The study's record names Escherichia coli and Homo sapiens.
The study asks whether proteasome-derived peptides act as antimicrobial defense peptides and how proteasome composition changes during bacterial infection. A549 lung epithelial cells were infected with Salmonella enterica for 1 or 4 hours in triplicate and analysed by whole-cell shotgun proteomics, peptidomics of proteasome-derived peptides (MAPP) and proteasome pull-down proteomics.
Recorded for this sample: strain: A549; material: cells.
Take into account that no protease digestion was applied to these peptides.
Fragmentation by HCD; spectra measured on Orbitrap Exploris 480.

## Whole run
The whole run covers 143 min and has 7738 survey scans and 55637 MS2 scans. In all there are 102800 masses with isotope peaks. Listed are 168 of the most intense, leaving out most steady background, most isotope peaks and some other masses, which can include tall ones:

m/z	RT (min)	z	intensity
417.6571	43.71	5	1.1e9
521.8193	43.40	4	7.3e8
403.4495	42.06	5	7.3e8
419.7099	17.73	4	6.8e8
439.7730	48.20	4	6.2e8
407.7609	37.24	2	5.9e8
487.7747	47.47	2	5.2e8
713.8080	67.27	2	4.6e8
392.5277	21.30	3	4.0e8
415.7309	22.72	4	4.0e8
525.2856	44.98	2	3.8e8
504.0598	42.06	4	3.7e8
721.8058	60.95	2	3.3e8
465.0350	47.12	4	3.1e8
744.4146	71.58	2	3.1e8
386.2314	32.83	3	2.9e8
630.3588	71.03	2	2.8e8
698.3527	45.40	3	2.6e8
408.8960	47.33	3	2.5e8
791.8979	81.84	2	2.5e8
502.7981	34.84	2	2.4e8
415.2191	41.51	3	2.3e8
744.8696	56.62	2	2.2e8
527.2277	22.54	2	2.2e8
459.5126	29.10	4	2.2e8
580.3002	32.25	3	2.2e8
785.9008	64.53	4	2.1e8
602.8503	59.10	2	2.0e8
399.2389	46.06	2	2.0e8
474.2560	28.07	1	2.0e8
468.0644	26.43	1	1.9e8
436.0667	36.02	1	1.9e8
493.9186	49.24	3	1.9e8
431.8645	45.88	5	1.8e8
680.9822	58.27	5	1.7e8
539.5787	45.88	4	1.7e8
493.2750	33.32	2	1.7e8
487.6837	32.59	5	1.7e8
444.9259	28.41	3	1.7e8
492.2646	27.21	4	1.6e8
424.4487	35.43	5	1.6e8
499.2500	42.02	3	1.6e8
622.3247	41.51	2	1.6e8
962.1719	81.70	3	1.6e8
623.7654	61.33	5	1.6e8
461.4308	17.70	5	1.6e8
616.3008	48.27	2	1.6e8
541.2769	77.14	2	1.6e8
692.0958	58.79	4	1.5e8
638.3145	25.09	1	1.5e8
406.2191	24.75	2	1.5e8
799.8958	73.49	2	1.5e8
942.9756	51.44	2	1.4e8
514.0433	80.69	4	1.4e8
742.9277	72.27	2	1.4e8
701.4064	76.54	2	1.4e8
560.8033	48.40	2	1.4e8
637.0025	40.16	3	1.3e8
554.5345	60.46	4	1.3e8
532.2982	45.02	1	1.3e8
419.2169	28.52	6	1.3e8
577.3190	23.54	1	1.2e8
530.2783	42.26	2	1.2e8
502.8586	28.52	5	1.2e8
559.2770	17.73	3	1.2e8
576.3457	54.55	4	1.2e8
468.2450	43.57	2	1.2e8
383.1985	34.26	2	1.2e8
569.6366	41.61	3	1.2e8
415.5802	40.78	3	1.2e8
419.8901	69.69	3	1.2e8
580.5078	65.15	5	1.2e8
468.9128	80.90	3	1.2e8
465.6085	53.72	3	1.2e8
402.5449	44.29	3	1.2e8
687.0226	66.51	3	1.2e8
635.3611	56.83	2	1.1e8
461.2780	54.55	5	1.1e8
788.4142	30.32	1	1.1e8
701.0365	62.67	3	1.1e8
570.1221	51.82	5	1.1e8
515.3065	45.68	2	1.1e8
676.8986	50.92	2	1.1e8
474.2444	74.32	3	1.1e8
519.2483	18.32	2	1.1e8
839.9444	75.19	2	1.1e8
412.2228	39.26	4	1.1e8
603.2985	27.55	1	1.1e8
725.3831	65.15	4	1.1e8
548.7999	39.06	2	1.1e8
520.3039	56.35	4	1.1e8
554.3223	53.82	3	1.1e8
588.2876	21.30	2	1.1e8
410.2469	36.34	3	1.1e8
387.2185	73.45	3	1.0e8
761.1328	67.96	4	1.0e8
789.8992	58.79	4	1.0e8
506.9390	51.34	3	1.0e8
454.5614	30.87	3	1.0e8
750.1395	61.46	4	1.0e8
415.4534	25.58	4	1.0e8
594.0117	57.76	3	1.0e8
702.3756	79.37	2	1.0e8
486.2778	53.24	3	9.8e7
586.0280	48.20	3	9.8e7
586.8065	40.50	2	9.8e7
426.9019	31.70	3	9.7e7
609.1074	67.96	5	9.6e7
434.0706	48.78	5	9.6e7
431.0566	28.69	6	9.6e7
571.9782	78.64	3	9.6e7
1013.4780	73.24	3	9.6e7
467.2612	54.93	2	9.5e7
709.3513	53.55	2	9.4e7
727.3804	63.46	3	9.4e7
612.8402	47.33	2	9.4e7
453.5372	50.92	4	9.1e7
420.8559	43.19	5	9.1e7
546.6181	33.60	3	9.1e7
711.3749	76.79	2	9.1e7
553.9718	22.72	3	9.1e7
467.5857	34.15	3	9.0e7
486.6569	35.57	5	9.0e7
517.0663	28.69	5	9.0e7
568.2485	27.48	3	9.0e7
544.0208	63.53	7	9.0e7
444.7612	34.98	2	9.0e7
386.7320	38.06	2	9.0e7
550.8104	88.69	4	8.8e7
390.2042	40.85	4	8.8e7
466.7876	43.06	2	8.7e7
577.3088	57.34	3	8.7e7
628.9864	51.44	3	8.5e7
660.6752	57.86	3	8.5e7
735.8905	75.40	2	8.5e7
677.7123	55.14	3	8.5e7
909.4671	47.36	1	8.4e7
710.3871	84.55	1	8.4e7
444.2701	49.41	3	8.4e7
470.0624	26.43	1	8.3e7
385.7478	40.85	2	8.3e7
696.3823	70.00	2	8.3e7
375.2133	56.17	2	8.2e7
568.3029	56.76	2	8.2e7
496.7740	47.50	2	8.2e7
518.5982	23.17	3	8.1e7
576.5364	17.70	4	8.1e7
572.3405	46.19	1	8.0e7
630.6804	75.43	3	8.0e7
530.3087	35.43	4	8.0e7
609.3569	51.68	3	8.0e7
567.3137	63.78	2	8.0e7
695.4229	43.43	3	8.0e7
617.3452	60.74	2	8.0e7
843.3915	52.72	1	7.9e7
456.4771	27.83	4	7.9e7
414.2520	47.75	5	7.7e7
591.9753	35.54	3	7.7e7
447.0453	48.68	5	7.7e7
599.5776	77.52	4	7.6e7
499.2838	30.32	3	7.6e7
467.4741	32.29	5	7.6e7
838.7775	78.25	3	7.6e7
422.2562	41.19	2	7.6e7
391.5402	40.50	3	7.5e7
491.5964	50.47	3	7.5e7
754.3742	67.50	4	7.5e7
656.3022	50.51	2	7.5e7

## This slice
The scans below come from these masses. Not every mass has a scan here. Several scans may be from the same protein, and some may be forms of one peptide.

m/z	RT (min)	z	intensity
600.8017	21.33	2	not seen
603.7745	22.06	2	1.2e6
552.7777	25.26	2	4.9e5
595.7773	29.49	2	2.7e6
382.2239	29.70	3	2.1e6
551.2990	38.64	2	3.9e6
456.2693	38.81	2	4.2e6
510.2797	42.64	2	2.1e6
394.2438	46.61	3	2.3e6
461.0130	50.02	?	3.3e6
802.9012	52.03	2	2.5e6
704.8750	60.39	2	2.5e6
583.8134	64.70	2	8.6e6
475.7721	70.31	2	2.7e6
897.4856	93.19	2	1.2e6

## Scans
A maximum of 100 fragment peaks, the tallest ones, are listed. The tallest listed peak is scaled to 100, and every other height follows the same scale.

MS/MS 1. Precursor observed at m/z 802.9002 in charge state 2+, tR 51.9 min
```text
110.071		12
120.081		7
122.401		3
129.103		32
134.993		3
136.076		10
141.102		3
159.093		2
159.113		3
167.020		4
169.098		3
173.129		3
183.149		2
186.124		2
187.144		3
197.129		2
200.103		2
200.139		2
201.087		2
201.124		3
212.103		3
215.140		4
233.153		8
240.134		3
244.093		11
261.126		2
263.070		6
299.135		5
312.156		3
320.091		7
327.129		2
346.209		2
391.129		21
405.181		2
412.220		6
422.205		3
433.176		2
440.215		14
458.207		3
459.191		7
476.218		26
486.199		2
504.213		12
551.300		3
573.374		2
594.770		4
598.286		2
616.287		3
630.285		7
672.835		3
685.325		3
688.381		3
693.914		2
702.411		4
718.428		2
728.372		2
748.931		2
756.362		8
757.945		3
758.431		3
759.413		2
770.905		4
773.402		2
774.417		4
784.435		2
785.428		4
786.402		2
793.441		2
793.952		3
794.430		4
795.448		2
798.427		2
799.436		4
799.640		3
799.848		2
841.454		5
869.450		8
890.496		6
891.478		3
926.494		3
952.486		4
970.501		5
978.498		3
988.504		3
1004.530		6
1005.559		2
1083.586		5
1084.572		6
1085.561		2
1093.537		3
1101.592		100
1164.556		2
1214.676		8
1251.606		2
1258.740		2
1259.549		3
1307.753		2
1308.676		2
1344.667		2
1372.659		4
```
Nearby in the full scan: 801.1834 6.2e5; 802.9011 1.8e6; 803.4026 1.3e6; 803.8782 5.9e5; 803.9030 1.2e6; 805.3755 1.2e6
Annotation: {"573.374": "y5", "702.411": "y6 +E", "890.496": "y8 +ST", "1004.530": "y9 +N", "1101.592": "y10 +P", "551.300": "y10²⁺", "1214.676": "y11 +L", "244.093": "b3 +AGD", "391.129": "b4 +M[+15.9949]", "504.213": "b5 +L", "594.770": "b11²⁺", "630.285": "b12²⁺ +A", "1372.659": "b13 +I", "215.140": "y2-H2O", "1083.586": "y10-H2O", "1084.572": "y10-NH3", "327.129": "b4-CH4SO", "440.215": "b5-CH4SO", "486.199": "b5-H2O", "476.218": "a5", "1344.667": "a13", "770.905": "parent-CH4SO²⁺", "212.103": "int PN", "261.126": "int M[+15.9949]L", "263.070": "int DM[+15.9949]", "299.135": "int PNS", "320.091": "int GDM[+15.9949]", "412.220": "int LPNS", "433.176": "int GDM[+15.9949]L", "685.325": "int PNSTER"}
Proposed sequence: AGDM[+15.9949]LPNSTERAITI - 99%
From: Poly(rC)-binding protein 1 (PCBP1, Q15365) (or a close relative)

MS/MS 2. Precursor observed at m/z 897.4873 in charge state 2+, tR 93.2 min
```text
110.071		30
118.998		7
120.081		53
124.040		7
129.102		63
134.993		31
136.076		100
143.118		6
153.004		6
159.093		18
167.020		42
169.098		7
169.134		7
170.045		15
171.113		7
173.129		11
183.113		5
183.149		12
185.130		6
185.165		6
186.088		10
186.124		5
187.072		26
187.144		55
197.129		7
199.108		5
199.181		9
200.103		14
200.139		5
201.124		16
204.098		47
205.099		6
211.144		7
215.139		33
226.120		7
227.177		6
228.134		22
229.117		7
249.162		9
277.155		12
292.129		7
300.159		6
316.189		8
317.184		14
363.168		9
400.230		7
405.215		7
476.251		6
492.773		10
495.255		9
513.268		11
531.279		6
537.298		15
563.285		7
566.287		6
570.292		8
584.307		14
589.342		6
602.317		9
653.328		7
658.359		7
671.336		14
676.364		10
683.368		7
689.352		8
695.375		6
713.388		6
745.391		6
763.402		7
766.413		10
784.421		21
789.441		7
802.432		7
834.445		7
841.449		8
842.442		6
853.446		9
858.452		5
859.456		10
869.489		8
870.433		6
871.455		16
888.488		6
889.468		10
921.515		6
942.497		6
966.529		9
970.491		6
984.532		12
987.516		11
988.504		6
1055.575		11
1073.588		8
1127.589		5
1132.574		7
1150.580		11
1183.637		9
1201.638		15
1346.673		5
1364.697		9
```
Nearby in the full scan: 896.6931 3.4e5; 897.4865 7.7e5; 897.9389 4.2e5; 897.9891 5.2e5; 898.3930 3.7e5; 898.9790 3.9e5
Annotation: {"204.098": "y2 +NA", "317.184": "y3 +I", "215.139": "b2 +TI", "316.189": "b3 +T", "531.279": "b6 +GSA", "602.317": "b7 +A", "689.352": "b8 +S", "802.432": "b9 +I", "889.468": "b10 +S", "1073.588": "b12 +LA", "1201.638": "b13 +Q", "1364.697": "b14 +Y", "186.088": "y2-H2O", "187.072": "y2-NH3", "300.159": "y3-NH3", "197.129": "b2-H2O", "513.268": "b6-H2O", "584.307": "b7-H2O", "671.336": "b8-H2O", "784.421": "b9-H2O", "871.455": "b10-H2O", "984.532": "b11-H2O", "1055.575": "b12-H2O", "1183.637": "b13-H2O", "187.144": "a2", "888.488": "parent-H2O²⁺", "363.168": "int AQY", "405.215": "int QYL", "476.251": "int LAQY", "136.076": "imm Y"}
Proposed sequence: TITGSAASISLAQYLINA - 99%
From: Poly(rC)-binding protein 1 (PCBP1, Q15365)

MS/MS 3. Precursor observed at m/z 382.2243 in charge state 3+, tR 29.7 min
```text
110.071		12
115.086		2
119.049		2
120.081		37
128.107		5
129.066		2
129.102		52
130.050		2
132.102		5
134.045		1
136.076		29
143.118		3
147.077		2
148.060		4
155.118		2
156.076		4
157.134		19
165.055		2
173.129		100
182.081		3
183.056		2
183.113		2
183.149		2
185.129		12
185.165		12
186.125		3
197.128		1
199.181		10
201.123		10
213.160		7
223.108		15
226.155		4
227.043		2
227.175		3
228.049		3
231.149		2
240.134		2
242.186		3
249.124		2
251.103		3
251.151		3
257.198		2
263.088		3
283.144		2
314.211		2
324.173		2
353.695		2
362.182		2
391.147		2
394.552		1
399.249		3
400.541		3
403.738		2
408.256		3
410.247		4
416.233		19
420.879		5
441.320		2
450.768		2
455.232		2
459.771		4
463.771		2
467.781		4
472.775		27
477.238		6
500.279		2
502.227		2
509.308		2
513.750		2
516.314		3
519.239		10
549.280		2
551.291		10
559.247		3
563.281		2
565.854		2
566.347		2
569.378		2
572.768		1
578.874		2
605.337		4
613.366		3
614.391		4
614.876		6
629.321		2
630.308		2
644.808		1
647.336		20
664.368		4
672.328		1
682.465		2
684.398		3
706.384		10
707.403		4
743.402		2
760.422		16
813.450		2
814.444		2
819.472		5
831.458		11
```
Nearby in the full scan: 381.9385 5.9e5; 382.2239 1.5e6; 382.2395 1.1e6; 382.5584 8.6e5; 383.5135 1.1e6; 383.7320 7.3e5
Annotation: -
Proposed sequence: no peptide assigned

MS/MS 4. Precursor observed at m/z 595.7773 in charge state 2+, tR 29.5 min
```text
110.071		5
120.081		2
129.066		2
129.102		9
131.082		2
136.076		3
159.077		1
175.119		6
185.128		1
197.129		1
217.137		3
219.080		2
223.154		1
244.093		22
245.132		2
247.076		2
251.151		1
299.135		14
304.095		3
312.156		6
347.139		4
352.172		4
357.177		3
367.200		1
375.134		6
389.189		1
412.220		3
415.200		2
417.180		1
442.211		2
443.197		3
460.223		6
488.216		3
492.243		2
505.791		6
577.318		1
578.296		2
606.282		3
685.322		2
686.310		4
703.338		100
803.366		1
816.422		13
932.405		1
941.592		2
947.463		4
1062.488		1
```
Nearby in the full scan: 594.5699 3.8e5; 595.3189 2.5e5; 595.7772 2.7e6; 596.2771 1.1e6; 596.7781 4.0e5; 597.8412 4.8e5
Annotation: {"175.119": "y1 +R", "492.243": "y4 +STE", "606.282": "y5 +N", "703.338": "y6 +P", "352.172": "y6²⁺", "816.422": "y7 +L", "947.463": "y8 +M", "1062.488": "y9 +D", "129.066": "b2 +AG", "244.093": "b3 +D", "375.134": "b4 +M", "488.216": "b5 +L", "685.322": "y6-H2O", "686.310": "y6-NH3", "347.139": "a4", "460.223": "a5", "217.137": "int ML-CO", "219.080": "int DM-CO", "245.132": "int ML", "247.076": "int DM", "299.135": "int PNS", "304.095": "int GDM", "412.220": "int LPNS", "417.180": "int GDML"}
Proposed sequence: AGDMLPNSTER - 99%
From: Poly(rC)-binding protein 1 (PCBP1, Q15365) (or a close relative)

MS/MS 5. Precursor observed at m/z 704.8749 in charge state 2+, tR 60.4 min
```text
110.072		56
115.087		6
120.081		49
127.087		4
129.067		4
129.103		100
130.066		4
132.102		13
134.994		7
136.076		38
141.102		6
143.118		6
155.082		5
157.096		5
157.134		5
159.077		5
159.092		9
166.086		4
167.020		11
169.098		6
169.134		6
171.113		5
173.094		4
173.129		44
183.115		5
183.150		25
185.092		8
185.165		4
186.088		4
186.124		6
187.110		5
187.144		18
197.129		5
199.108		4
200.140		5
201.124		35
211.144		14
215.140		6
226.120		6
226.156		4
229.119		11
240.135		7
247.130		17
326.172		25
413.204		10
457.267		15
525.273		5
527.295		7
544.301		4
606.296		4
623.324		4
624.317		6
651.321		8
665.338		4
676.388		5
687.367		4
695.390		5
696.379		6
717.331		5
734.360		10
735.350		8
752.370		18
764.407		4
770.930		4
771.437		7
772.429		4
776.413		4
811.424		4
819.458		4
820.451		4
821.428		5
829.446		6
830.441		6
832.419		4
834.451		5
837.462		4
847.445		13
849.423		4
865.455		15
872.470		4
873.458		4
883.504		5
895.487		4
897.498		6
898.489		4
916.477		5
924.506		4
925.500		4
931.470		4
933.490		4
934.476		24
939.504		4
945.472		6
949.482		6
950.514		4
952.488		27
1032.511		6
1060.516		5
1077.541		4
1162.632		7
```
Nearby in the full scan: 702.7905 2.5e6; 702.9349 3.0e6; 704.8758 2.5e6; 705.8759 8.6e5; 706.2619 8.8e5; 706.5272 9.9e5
Annotation: {"132.102": "y1 +L", "247.130": "y2 +D", "457.267": "y4 +PL", "544.301": "y5 +S", "895.487": "y8 +HTI", "201.124": "b2 +SI", "651.321": "b6", "752.370": "b7 +T", "865.455": "b8 +I", "952.488": "b9 +S", "525.273": "b10²⁺ +P", "1162.632": "b11 +L", "229.119": "y2-H2O", "183.115": "b2-H2O", "734.360": "b7-H2O", "735.350": "b7-NH3", "847.445": "b8-H2O", "934.476": "b9-H2O", "1032.511": "b10-NH3", "173.129": "a2", "623.324": "a6", "837.462": "a8", "326.172": "int PLD", "413.204": "int SPLD", "110.072": "imm H"}
Proposed sequence: SIQGQHTISPLDL - 99%
From: Poly(rC)-binding protein 1 (PCBP1, Q15365)

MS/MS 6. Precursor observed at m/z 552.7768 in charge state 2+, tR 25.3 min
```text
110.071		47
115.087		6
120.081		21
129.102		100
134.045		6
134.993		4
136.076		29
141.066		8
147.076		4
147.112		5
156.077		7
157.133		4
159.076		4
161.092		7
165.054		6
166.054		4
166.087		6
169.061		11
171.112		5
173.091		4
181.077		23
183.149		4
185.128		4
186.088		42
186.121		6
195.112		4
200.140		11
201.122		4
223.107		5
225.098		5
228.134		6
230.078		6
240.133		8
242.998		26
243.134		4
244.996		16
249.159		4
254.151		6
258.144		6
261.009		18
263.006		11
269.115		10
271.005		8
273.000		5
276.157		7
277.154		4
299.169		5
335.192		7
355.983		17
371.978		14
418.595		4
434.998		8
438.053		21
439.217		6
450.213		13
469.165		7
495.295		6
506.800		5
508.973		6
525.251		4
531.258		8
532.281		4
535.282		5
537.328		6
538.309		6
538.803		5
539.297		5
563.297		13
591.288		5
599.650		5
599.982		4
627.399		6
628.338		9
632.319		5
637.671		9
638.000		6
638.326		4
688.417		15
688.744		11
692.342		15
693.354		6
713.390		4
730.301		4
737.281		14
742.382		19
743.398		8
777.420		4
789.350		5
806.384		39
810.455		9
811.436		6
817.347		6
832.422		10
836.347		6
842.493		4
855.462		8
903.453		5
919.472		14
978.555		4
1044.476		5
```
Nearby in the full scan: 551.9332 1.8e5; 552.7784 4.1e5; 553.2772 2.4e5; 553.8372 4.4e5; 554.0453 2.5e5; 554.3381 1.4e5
Annotation: {"166.054": "y1 +M[+15.9949]", "450.213": "y3 +RQ", "563.297": "y4 +I", "692.342": "y5 +E", "806.384": "y6 +N", "919.472": "y7 +I", "186.088": "b2 +AN", "299.169": "b3 +I", "811.436": "b7", "628.338": "y5-CH4SO", "742.382": "y6-CH4SO", "789.350": "y6-NH3", "169.061": "b2-NH3"}
Proposed sequence: ANINEIRQM[+15.9949] - 99%
From: Poly(rC)-binding protein 1 (PCBP1, Q15365)

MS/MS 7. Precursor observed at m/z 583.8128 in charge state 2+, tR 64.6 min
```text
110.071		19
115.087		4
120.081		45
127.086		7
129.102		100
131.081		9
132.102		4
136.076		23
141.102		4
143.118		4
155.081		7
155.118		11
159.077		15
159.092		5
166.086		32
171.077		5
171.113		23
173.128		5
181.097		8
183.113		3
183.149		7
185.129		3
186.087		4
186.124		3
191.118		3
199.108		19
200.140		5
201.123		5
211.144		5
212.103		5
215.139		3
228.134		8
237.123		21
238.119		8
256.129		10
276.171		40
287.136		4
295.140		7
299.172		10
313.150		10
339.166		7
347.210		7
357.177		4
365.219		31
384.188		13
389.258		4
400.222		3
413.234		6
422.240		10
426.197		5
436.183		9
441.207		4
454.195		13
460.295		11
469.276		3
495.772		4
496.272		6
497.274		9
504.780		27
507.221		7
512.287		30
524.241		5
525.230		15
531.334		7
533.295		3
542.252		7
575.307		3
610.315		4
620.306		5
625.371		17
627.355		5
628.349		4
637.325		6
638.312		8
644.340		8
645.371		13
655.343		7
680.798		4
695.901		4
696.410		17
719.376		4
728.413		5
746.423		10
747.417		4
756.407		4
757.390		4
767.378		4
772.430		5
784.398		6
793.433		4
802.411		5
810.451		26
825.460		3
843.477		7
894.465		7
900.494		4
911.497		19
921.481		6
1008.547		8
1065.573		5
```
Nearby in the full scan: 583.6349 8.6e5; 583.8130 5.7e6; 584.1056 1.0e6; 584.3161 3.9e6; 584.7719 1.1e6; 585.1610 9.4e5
Annotation: {"166.086": "y1 +F", "237.123": "y2 +A", "365.219": "y3 +K", "512.287": "y4 +F", "625.371": "y5 +I", "696.410": "y6 +A", "810.451": "y7 +N", "911.497": "y8 +T", "1008.547": "y9 +P", "504.780": "y9²⁺", "1065.573": "y10 +G", "533.295": "y10²⁺", "159.077": "b2 +TG", "256.129": "b3 +P", "357.177": "b4 +T", "542.252": "b6 +NA", "655.343": "b7 +I", "802.411": "b8 +F", "347.210": "y3-H2O", "894.465": "y8-NH3", "495.772": "y9-H2O²⁺", "238.119": "b3-H2O", "339.166": "b4-H2O", "454.195": "b5-NH3", "524.241": "b6-H2O", "525.230": "b6-NH3", "637.325": "b7-H2O", "638.312": "b7-NH3", "784.398": "b8-H2O", "131.081": "a2", "228.134": "a3", "127.086": "int GP-CO", "155.081": "int GP", "171.113": "int PT-CO", "181.097": "int PT-H2O", "185.129": "int AI", "186.087": "int NA", "199.108": "int PT", "200.140": "int KA", "276.171": "int FK", "287.136": "int TNA", "295.140": "int PTN-H2O", "299.172": "int NAI", "313.150": "int PTN", "384.188": "int PTNA", "389.258": "int IFK", "400.222": "int TNAI", "460.295": "int AIFK", "497.274": "int PTNAI", "644.340": "int PTNAIF", "120.081": "imm F"}
Proposed sequence: TGPTNAIFKAF - 99%
From: Poly(rC)-binding protein 1 (PCBP1, Q15365)

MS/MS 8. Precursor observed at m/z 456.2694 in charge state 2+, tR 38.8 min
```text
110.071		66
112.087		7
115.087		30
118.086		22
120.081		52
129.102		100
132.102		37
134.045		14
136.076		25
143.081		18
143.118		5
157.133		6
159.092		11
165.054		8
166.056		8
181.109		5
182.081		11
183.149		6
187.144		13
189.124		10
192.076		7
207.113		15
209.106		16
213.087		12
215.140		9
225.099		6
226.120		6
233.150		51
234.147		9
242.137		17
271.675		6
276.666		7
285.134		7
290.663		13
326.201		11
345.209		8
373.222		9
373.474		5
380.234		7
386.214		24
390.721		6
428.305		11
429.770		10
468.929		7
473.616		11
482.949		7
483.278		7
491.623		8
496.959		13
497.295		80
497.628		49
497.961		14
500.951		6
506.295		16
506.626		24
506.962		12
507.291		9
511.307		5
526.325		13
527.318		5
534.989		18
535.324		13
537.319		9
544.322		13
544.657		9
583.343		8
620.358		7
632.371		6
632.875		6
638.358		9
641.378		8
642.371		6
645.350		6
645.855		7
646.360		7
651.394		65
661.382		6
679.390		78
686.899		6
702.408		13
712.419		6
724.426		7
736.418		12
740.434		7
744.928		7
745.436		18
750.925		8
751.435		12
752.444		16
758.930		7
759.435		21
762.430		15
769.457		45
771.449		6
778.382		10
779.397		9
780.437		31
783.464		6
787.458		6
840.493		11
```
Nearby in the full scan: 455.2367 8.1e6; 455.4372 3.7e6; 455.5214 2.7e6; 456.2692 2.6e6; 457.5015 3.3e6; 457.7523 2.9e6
Annotation: {"132.102": "y1 +L", "233.150": "y2 +T", "526.325": "y5 +PPV", "769.457": "y7 +SR", "840.493": "y8 +A", "143.081": "b2 +AA", "386.214": "b4 +SR", "242.137": "b5²⁺ +P", "290.663": "b6²⁺ +P", "679.390": "b7 +V", "780.437": "b8 +T", "390.721": "b8²⁺", "215.140": "y2-H2O", "661.382": "b7-H2O", "762.430": "b8-H2O", "115.087": "a2", "651.394": "a7", "752.444": "a8", "112.087": "imm R-NH3"}
Proposed sequence: AASRPPVTL - 99%
From: Poly(rC)-binding protein 1 (PCBP1, Q15365) (or a close relative)

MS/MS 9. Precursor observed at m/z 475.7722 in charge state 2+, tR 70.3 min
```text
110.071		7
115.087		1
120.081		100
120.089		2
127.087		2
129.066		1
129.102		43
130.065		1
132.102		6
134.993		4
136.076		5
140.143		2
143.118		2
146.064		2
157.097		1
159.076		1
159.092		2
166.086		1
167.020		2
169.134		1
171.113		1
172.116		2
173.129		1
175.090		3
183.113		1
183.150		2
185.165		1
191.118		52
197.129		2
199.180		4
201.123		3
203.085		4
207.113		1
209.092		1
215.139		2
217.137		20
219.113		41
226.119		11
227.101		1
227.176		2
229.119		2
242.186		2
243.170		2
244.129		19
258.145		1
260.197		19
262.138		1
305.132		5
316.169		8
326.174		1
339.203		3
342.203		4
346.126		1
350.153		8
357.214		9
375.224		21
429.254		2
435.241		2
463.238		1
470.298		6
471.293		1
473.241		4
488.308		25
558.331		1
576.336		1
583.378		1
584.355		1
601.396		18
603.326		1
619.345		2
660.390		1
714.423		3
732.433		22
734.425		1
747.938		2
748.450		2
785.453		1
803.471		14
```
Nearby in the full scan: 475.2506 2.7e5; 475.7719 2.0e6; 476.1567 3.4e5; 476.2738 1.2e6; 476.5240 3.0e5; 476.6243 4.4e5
Annotation: {"132.102": "y1 +L", "260.197": "y2 +K", "375.224": "y3 +D", "488.308": "y4 +I", "601.396": "y5 +I", "732.433": "y6 +M", "803.471": "y7 +A", "219.113": "b2 +FA", "350.153": "b3 +M", "463.238": "b4 +I", "242.186": "y2-H2O", "243.170": "y2-NH3", "357.214": "y3-H2O", "470.298": "y4-H2O", "583.378": "y5-H2O", "714.423": "y6-H2O", "785.453": "y7-H2O", "191.118": "a2", "435.241": "a4", "175.090": "int AM-CO", "199.180": "int II-CO", "201.123": "int ID-CO", "203.085": "int AM", "227.176": "int II", "229.119": "int ID", "244.129": "int DK", "316.169": "int AMI", "342.203": "int IID", "429.254": "int AMII", "473.241": "int MIID", "120.081": "imm F"}
Proposed sequence: FAMIIDKL - 99%
From: Poly(rC)-binding protein 1 (PCBP1, Q15365) (or a close relative)

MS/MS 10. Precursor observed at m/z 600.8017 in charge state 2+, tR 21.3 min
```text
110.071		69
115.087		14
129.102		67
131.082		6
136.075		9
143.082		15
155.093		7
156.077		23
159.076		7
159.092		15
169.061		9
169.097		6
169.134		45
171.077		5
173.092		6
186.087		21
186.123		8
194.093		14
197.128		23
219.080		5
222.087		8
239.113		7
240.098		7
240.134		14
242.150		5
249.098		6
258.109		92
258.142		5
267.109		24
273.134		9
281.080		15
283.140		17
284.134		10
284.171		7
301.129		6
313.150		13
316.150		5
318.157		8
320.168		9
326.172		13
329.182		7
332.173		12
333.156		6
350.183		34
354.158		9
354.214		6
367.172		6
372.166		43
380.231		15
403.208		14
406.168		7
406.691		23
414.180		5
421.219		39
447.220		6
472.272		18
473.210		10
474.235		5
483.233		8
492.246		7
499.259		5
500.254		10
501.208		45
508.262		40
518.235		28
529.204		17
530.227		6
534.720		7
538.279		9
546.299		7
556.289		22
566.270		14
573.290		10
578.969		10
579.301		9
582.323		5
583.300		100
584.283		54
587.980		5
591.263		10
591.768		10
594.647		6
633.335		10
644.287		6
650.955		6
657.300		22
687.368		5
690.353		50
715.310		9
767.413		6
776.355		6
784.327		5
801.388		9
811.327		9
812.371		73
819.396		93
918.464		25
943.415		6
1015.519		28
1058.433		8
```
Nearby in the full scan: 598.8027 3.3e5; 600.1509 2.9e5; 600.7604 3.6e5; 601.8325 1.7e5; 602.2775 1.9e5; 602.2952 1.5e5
Annotation: {"546.299": "y5", "633.335": "y6 +S", "690.353": "y7 +G", "819.396": "y8 +E", "918.464": "y9 +V", "1015.519": "y10 +P", "508.262": "y10²⁺", "186.087": "b2 +AN", "283.140": "b3 +P", "801.388": "y8-H2O", "499.259": "y10-H2O²⁺", "169.061": "b2-NH3"}
Proposed sequence: ANPVEGSSGRQV - 99%
From: Poly(rC)-binding protein 1 (PCBP1, Q15365)
Another precursor seems to contribute: AADMPANMDKH [z=2] - b2 143.082, y1 156.077, b3 258.109, y2 284.171, y5 644.287, y7 812.371, y8 943.415, y9 1058.433

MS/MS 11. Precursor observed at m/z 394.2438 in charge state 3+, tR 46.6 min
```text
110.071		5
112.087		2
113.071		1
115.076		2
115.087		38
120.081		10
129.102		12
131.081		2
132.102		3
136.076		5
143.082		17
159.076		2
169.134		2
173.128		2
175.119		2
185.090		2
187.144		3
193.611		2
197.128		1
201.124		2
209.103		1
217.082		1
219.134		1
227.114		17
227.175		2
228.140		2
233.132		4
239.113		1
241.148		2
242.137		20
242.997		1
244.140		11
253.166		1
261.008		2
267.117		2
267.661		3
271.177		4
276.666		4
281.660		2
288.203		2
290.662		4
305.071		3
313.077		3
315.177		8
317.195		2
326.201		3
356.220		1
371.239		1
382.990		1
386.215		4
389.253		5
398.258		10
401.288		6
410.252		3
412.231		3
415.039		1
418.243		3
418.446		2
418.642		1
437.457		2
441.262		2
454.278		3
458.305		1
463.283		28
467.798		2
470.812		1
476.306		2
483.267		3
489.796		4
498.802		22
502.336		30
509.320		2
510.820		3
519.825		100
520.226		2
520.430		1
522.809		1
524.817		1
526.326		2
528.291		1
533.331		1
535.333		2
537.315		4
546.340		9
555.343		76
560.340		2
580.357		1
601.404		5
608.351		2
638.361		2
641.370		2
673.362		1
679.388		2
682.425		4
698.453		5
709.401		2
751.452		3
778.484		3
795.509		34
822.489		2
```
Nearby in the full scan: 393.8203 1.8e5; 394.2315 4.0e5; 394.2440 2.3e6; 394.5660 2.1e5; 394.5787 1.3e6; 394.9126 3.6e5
Against scan 8, this peptide measures about 269.19 Da heavier. Shared peaks include that scan's b2, b4, b5²⁺, b6²⁺, b7 and y1. Moved by the same mass: that scan's y2 to 502.336 (y4 here), y5 to 795.509 (y7 here).
Annotation: {"132.102": "y1 +L", "288.203": "y2 +R", "401.288": "y3 +L", "502.336": "y4 +T", "601.404": "y5 +V", "698.453": "y6 +P", "795.509": "y7 +P", "398.258": "y7²⁺", "476.306": "y8²⁺ +R", "519.825": "y9²⁺ +S", "555.343": "y10²⁺ +A", "143.082": "b2 +AA", "386.215": "b4 +SR", "193.611": "b4²⁺", "483.267": "b5 +P", "242.137": "b5²⁺", "290.662": "b6²⁺ +P", "679.388": "b7 +V", "271.177": "y2-NH3", "778.484": "y7-NH3", "389.253": "y7-H2O²⁺", "467.798": "y8-NH3²⁺", "510.820": "y9-H2O²⁺", "546.340": "y10-H2O²⁺", "233.132": "b5-H2O²⁺", "281.660": "b6-H2O²⁺", "115.087": "a2", "131.081": "int AS-CO", "159.076": "int AS", "169.134": "int PV-CO", "173.128": "int VT-CO", "197.128": "int PV", "201.124": "int VT", "244.140": "int SR", "315.177": "int ASR", "371.239": "int TLR", "412.231": "int ASRP", "112.087": "imm R-NH3"}
Proposed sequence: AASRPPVTLRL - 99%
From: Poly(rC)-binding protein 1 (PCBP1, Q15365) (or a close relative)

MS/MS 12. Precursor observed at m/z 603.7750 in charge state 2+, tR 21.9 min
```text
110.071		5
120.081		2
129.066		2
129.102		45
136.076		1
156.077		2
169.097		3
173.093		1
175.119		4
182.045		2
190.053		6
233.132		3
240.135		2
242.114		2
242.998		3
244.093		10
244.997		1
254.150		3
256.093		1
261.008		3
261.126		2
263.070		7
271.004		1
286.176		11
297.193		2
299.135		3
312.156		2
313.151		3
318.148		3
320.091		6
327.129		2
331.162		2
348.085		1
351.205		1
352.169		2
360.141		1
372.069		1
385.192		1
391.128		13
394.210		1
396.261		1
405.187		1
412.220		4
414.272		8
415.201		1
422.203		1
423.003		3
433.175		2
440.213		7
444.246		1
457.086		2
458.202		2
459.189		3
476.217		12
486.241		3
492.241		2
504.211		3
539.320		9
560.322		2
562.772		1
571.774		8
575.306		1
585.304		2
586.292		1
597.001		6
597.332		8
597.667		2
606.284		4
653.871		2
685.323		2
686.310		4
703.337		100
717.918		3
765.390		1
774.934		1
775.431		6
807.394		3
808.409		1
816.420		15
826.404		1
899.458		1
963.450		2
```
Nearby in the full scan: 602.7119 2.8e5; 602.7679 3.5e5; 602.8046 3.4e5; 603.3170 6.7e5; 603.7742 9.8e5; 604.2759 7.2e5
Compared with scan 4, this peptide measures about 16.00 Da heavier. Shared peaks include scan 4's b2, b3, y1, y4, y5, y6, y6²⁺ and y7. Moved by the same mass: scan 4's b4 to 391.128, b5 to 504.211, y8 to 963.450.
Annotation: {"175.119": "y1 +R", "492.241": "y4 +STE", "606.284": "y5 +N", "703.337": "y6 +P", "352.169": "y6²⁺", "816.420": "y7 +L", "963.450": "y8 +M[+15.9949]", "129.066": "b2 +AG", "244.093": "b3 +D", "391.128": "b4 +M[+15.9949]", "504.211": "b5 +L", "685.323": "y6-H2O", "686.310": "y6-NH3", "899.458": "y8-CH4SO", "327.129": "b4-CH4SO", "440.213": "b5-CH4SO", "476.217": "a5", "571.774": "parent-CH4SO²⁺", "299.135": "int PNS", "320.091": "int GDM[+15.9949]", "412.220": "int LPNS", "433.175": "int GDM[+15.9949]L"}
Proposed sequence: AGDM[+15.9949]LPNSTER - 99%
From: Poly(rC)-binding protein 1 (PCBP1, Q15365) (or a close relative)

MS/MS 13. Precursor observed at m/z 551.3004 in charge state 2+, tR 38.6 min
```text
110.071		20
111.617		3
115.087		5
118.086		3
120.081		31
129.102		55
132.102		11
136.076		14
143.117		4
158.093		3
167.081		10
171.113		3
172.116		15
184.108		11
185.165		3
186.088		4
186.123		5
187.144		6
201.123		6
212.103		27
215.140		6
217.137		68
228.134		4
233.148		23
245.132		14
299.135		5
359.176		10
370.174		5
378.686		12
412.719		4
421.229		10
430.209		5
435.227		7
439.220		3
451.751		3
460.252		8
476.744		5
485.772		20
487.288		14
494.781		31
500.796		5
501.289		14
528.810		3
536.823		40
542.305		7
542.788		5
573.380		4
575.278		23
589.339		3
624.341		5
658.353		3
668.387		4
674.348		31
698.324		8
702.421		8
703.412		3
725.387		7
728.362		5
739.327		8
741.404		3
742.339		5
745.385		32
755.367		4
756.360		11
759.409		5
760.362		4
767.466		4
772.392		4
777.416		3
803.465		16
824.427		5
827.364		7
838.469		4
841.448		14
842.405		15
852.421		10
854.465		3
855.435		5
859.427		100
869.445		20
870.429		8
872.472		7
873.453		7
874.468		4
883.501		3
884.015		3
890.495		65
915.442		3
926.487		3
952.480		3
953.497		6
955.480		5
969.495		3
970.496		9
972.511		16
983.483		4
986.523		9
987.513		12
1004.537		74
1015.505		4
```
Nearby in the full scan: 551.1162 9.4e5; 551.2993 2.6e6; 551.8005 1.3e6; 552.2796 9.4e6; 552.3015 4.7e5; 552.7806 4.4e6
Against scan 1, this peptide measures about 503.20 Da lighter. Recurring here: that scan's y6, y8 and y9. Moved by the same mass, divided by the ion's charge: scan 1's b12²⁺ to 378.686 (b7²⁺ here), b13 to 869.445 (b8 here).
Annotation: {"132.102": "y1 +I", "233.148": "y2 +T", "702.421": "y6", "803.465": "y7 +T", "890.495": "y8 +S", "1004.537": "y9 +N", "212.103": "b2 +PN", "299.135": "b3 +S", "756.360": "b7", "378.686": "b7²⁺", "869.445": "b8 +I", "435.227": "b8²⁺", "970.496": "b9 +T", "215.140": "y2-H2O", "986.523": "y9-H2O", "987.513": "y9-NH3", "370.174": "b7-NH3²⁺", "852.421": "b8-NH3", "952.480": "b9-H2O", "476.744": "b9-H2O²⁺", "184.108": "a2", "841.448": "a8", "542.788": "parent-NH3²⁺"}
Proposed sequence: PNSTERAITI - 99%
From: Poly(rC)-binding protein 1 (PCBP1, Q15365) (or a close relative)
Another precursor seems to contribute: MLNAVDRDAV [z=2] - y1 118.086, b2 245.132, b3 359.176, b4 430.209, y4 460.252, y5 575.278, y6 674.348, y7 745.385, y8 859.427, b8 915.442, y9 972.511

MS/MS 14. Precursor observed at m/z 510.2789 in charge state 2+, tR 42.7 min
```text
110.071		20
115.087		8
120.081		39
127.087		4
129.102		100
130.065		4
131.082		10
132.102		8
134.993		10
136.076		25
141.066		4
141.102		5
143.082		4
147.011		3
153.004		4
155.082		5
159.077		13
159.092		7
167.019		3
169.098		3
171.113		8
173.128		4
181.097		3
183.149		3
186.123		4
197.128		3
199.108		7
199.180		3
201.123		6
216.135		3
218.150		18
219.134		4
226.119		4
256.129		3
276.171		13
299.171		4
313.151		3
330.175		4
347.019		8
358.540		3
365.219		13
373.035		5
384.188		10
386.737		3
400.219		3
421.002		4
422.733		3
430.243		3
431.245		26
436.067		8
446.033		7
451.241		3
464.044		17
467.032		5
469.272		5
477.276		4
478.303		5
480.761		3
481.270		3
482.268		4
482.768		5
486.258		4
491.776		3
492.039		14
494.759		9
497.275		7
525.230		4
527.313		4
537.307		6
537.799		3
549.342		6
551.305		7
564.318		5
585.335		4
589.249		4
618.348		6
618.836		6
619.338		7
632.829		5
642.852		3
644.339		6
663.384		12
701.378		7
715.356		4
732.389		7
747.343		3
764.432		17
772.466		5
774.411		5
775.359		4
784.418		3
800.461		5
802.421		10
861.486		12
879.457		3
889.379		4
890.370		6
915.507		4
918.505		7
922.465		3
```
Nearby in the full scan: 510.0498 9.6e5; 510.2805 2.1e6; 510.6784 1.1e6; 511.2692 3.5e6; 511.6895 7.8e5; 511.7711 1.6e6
Relative to scan 7, the neutral mass is about 147.07 Da lighter. Shared peaks include that scan's b2 and b3. Shifted by that mass: scan 7's y3 to 218.150 (y2 here), y4 to 365.219 (y3 here), y5 to 478.303 (y4 here), y6 to 549.342 (y5 here), y7 to 663.384 (y6 here).
Annotation: {"218.150": "y2 +KA", "365.219": "y3 +F", "478.303": "y4 +I", "549.342": "y5 +A", "663.384": "y6 +N", "764.432": "y7 +T", "861.486": "y8 +P", "431.245": "y8²⁺", "918.505": "y9 +G", "159.077": "b2 +TG", "256.129": "b3 +P", "201.123": "y2-NH3", "422.733": "y8-NH3²⁺", "451.241": "y9-NH3²⁺", "141.066": "b2-H2O", "525.230": "b6-NH3", "131.082": "a2", "299.171": "int NAI", "313.151": "int PTN", "384.188": "int PTNA", "400.219": "int TNAI", "497.275": "int PTNAI", "644.339": "int PTNAIF", "120.081": "imm F"}
Proposed sequence: TGPTNAIFKA - 99%
From: Poly(rC)-binding protein 1 (PCBP1, Q15365)

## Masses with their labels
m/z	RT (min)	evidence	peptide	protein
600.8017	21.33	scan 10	ANPVEGSSGRQV	PCBP1
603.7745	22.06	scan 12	AGDM[+15.9949]LPNSTER	PCBP1 (or a close relative)
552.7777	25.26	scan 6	ANINEIRQM[+15.9949]	PCBP1
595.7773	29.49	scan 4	AGDMLPNSTER	PCBP1 (or a close relative)
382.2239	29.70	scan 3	unlabelled	-
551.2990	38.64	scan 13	PNSTERAITI	PCBP1 (or a close relative)
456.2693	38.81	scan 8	AASRPPVTL	PCBP1 (or a close relative)
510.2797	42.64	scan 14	TGPTNAIFKA	PCBP1
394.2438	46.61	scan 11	AASRPPVTLRL	PCBP1 (or a close relative)
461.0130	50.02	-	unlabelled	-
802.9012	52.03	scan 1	AGDM[+15.9949]LPNSTERAITI	PCBP1 (or a close relative)
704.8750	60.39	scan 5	SIQGQHTISPLDL	PCBP1
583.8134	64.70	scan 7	TGPTNAIFKAF	PCBP1
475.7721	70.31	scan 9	FAMIIDKL	PCBP1 (or a close relative)
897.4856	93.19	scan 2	TITGSAASISLAQYLINA	PCBP1

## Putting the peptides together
- Scans 1, 2, 4, 5, 6, 7, 8, 9, 10, 11, 12, 13 and 14: 12 peptides of Poly(rC)-binding protein 1 (PCBP1, Q15365). These scans cover residues 62-79, 92-102, 134-148, 223-235, 300-308 and 316-345 of its 356 residues. 6 of the peptides could also come from a close relative.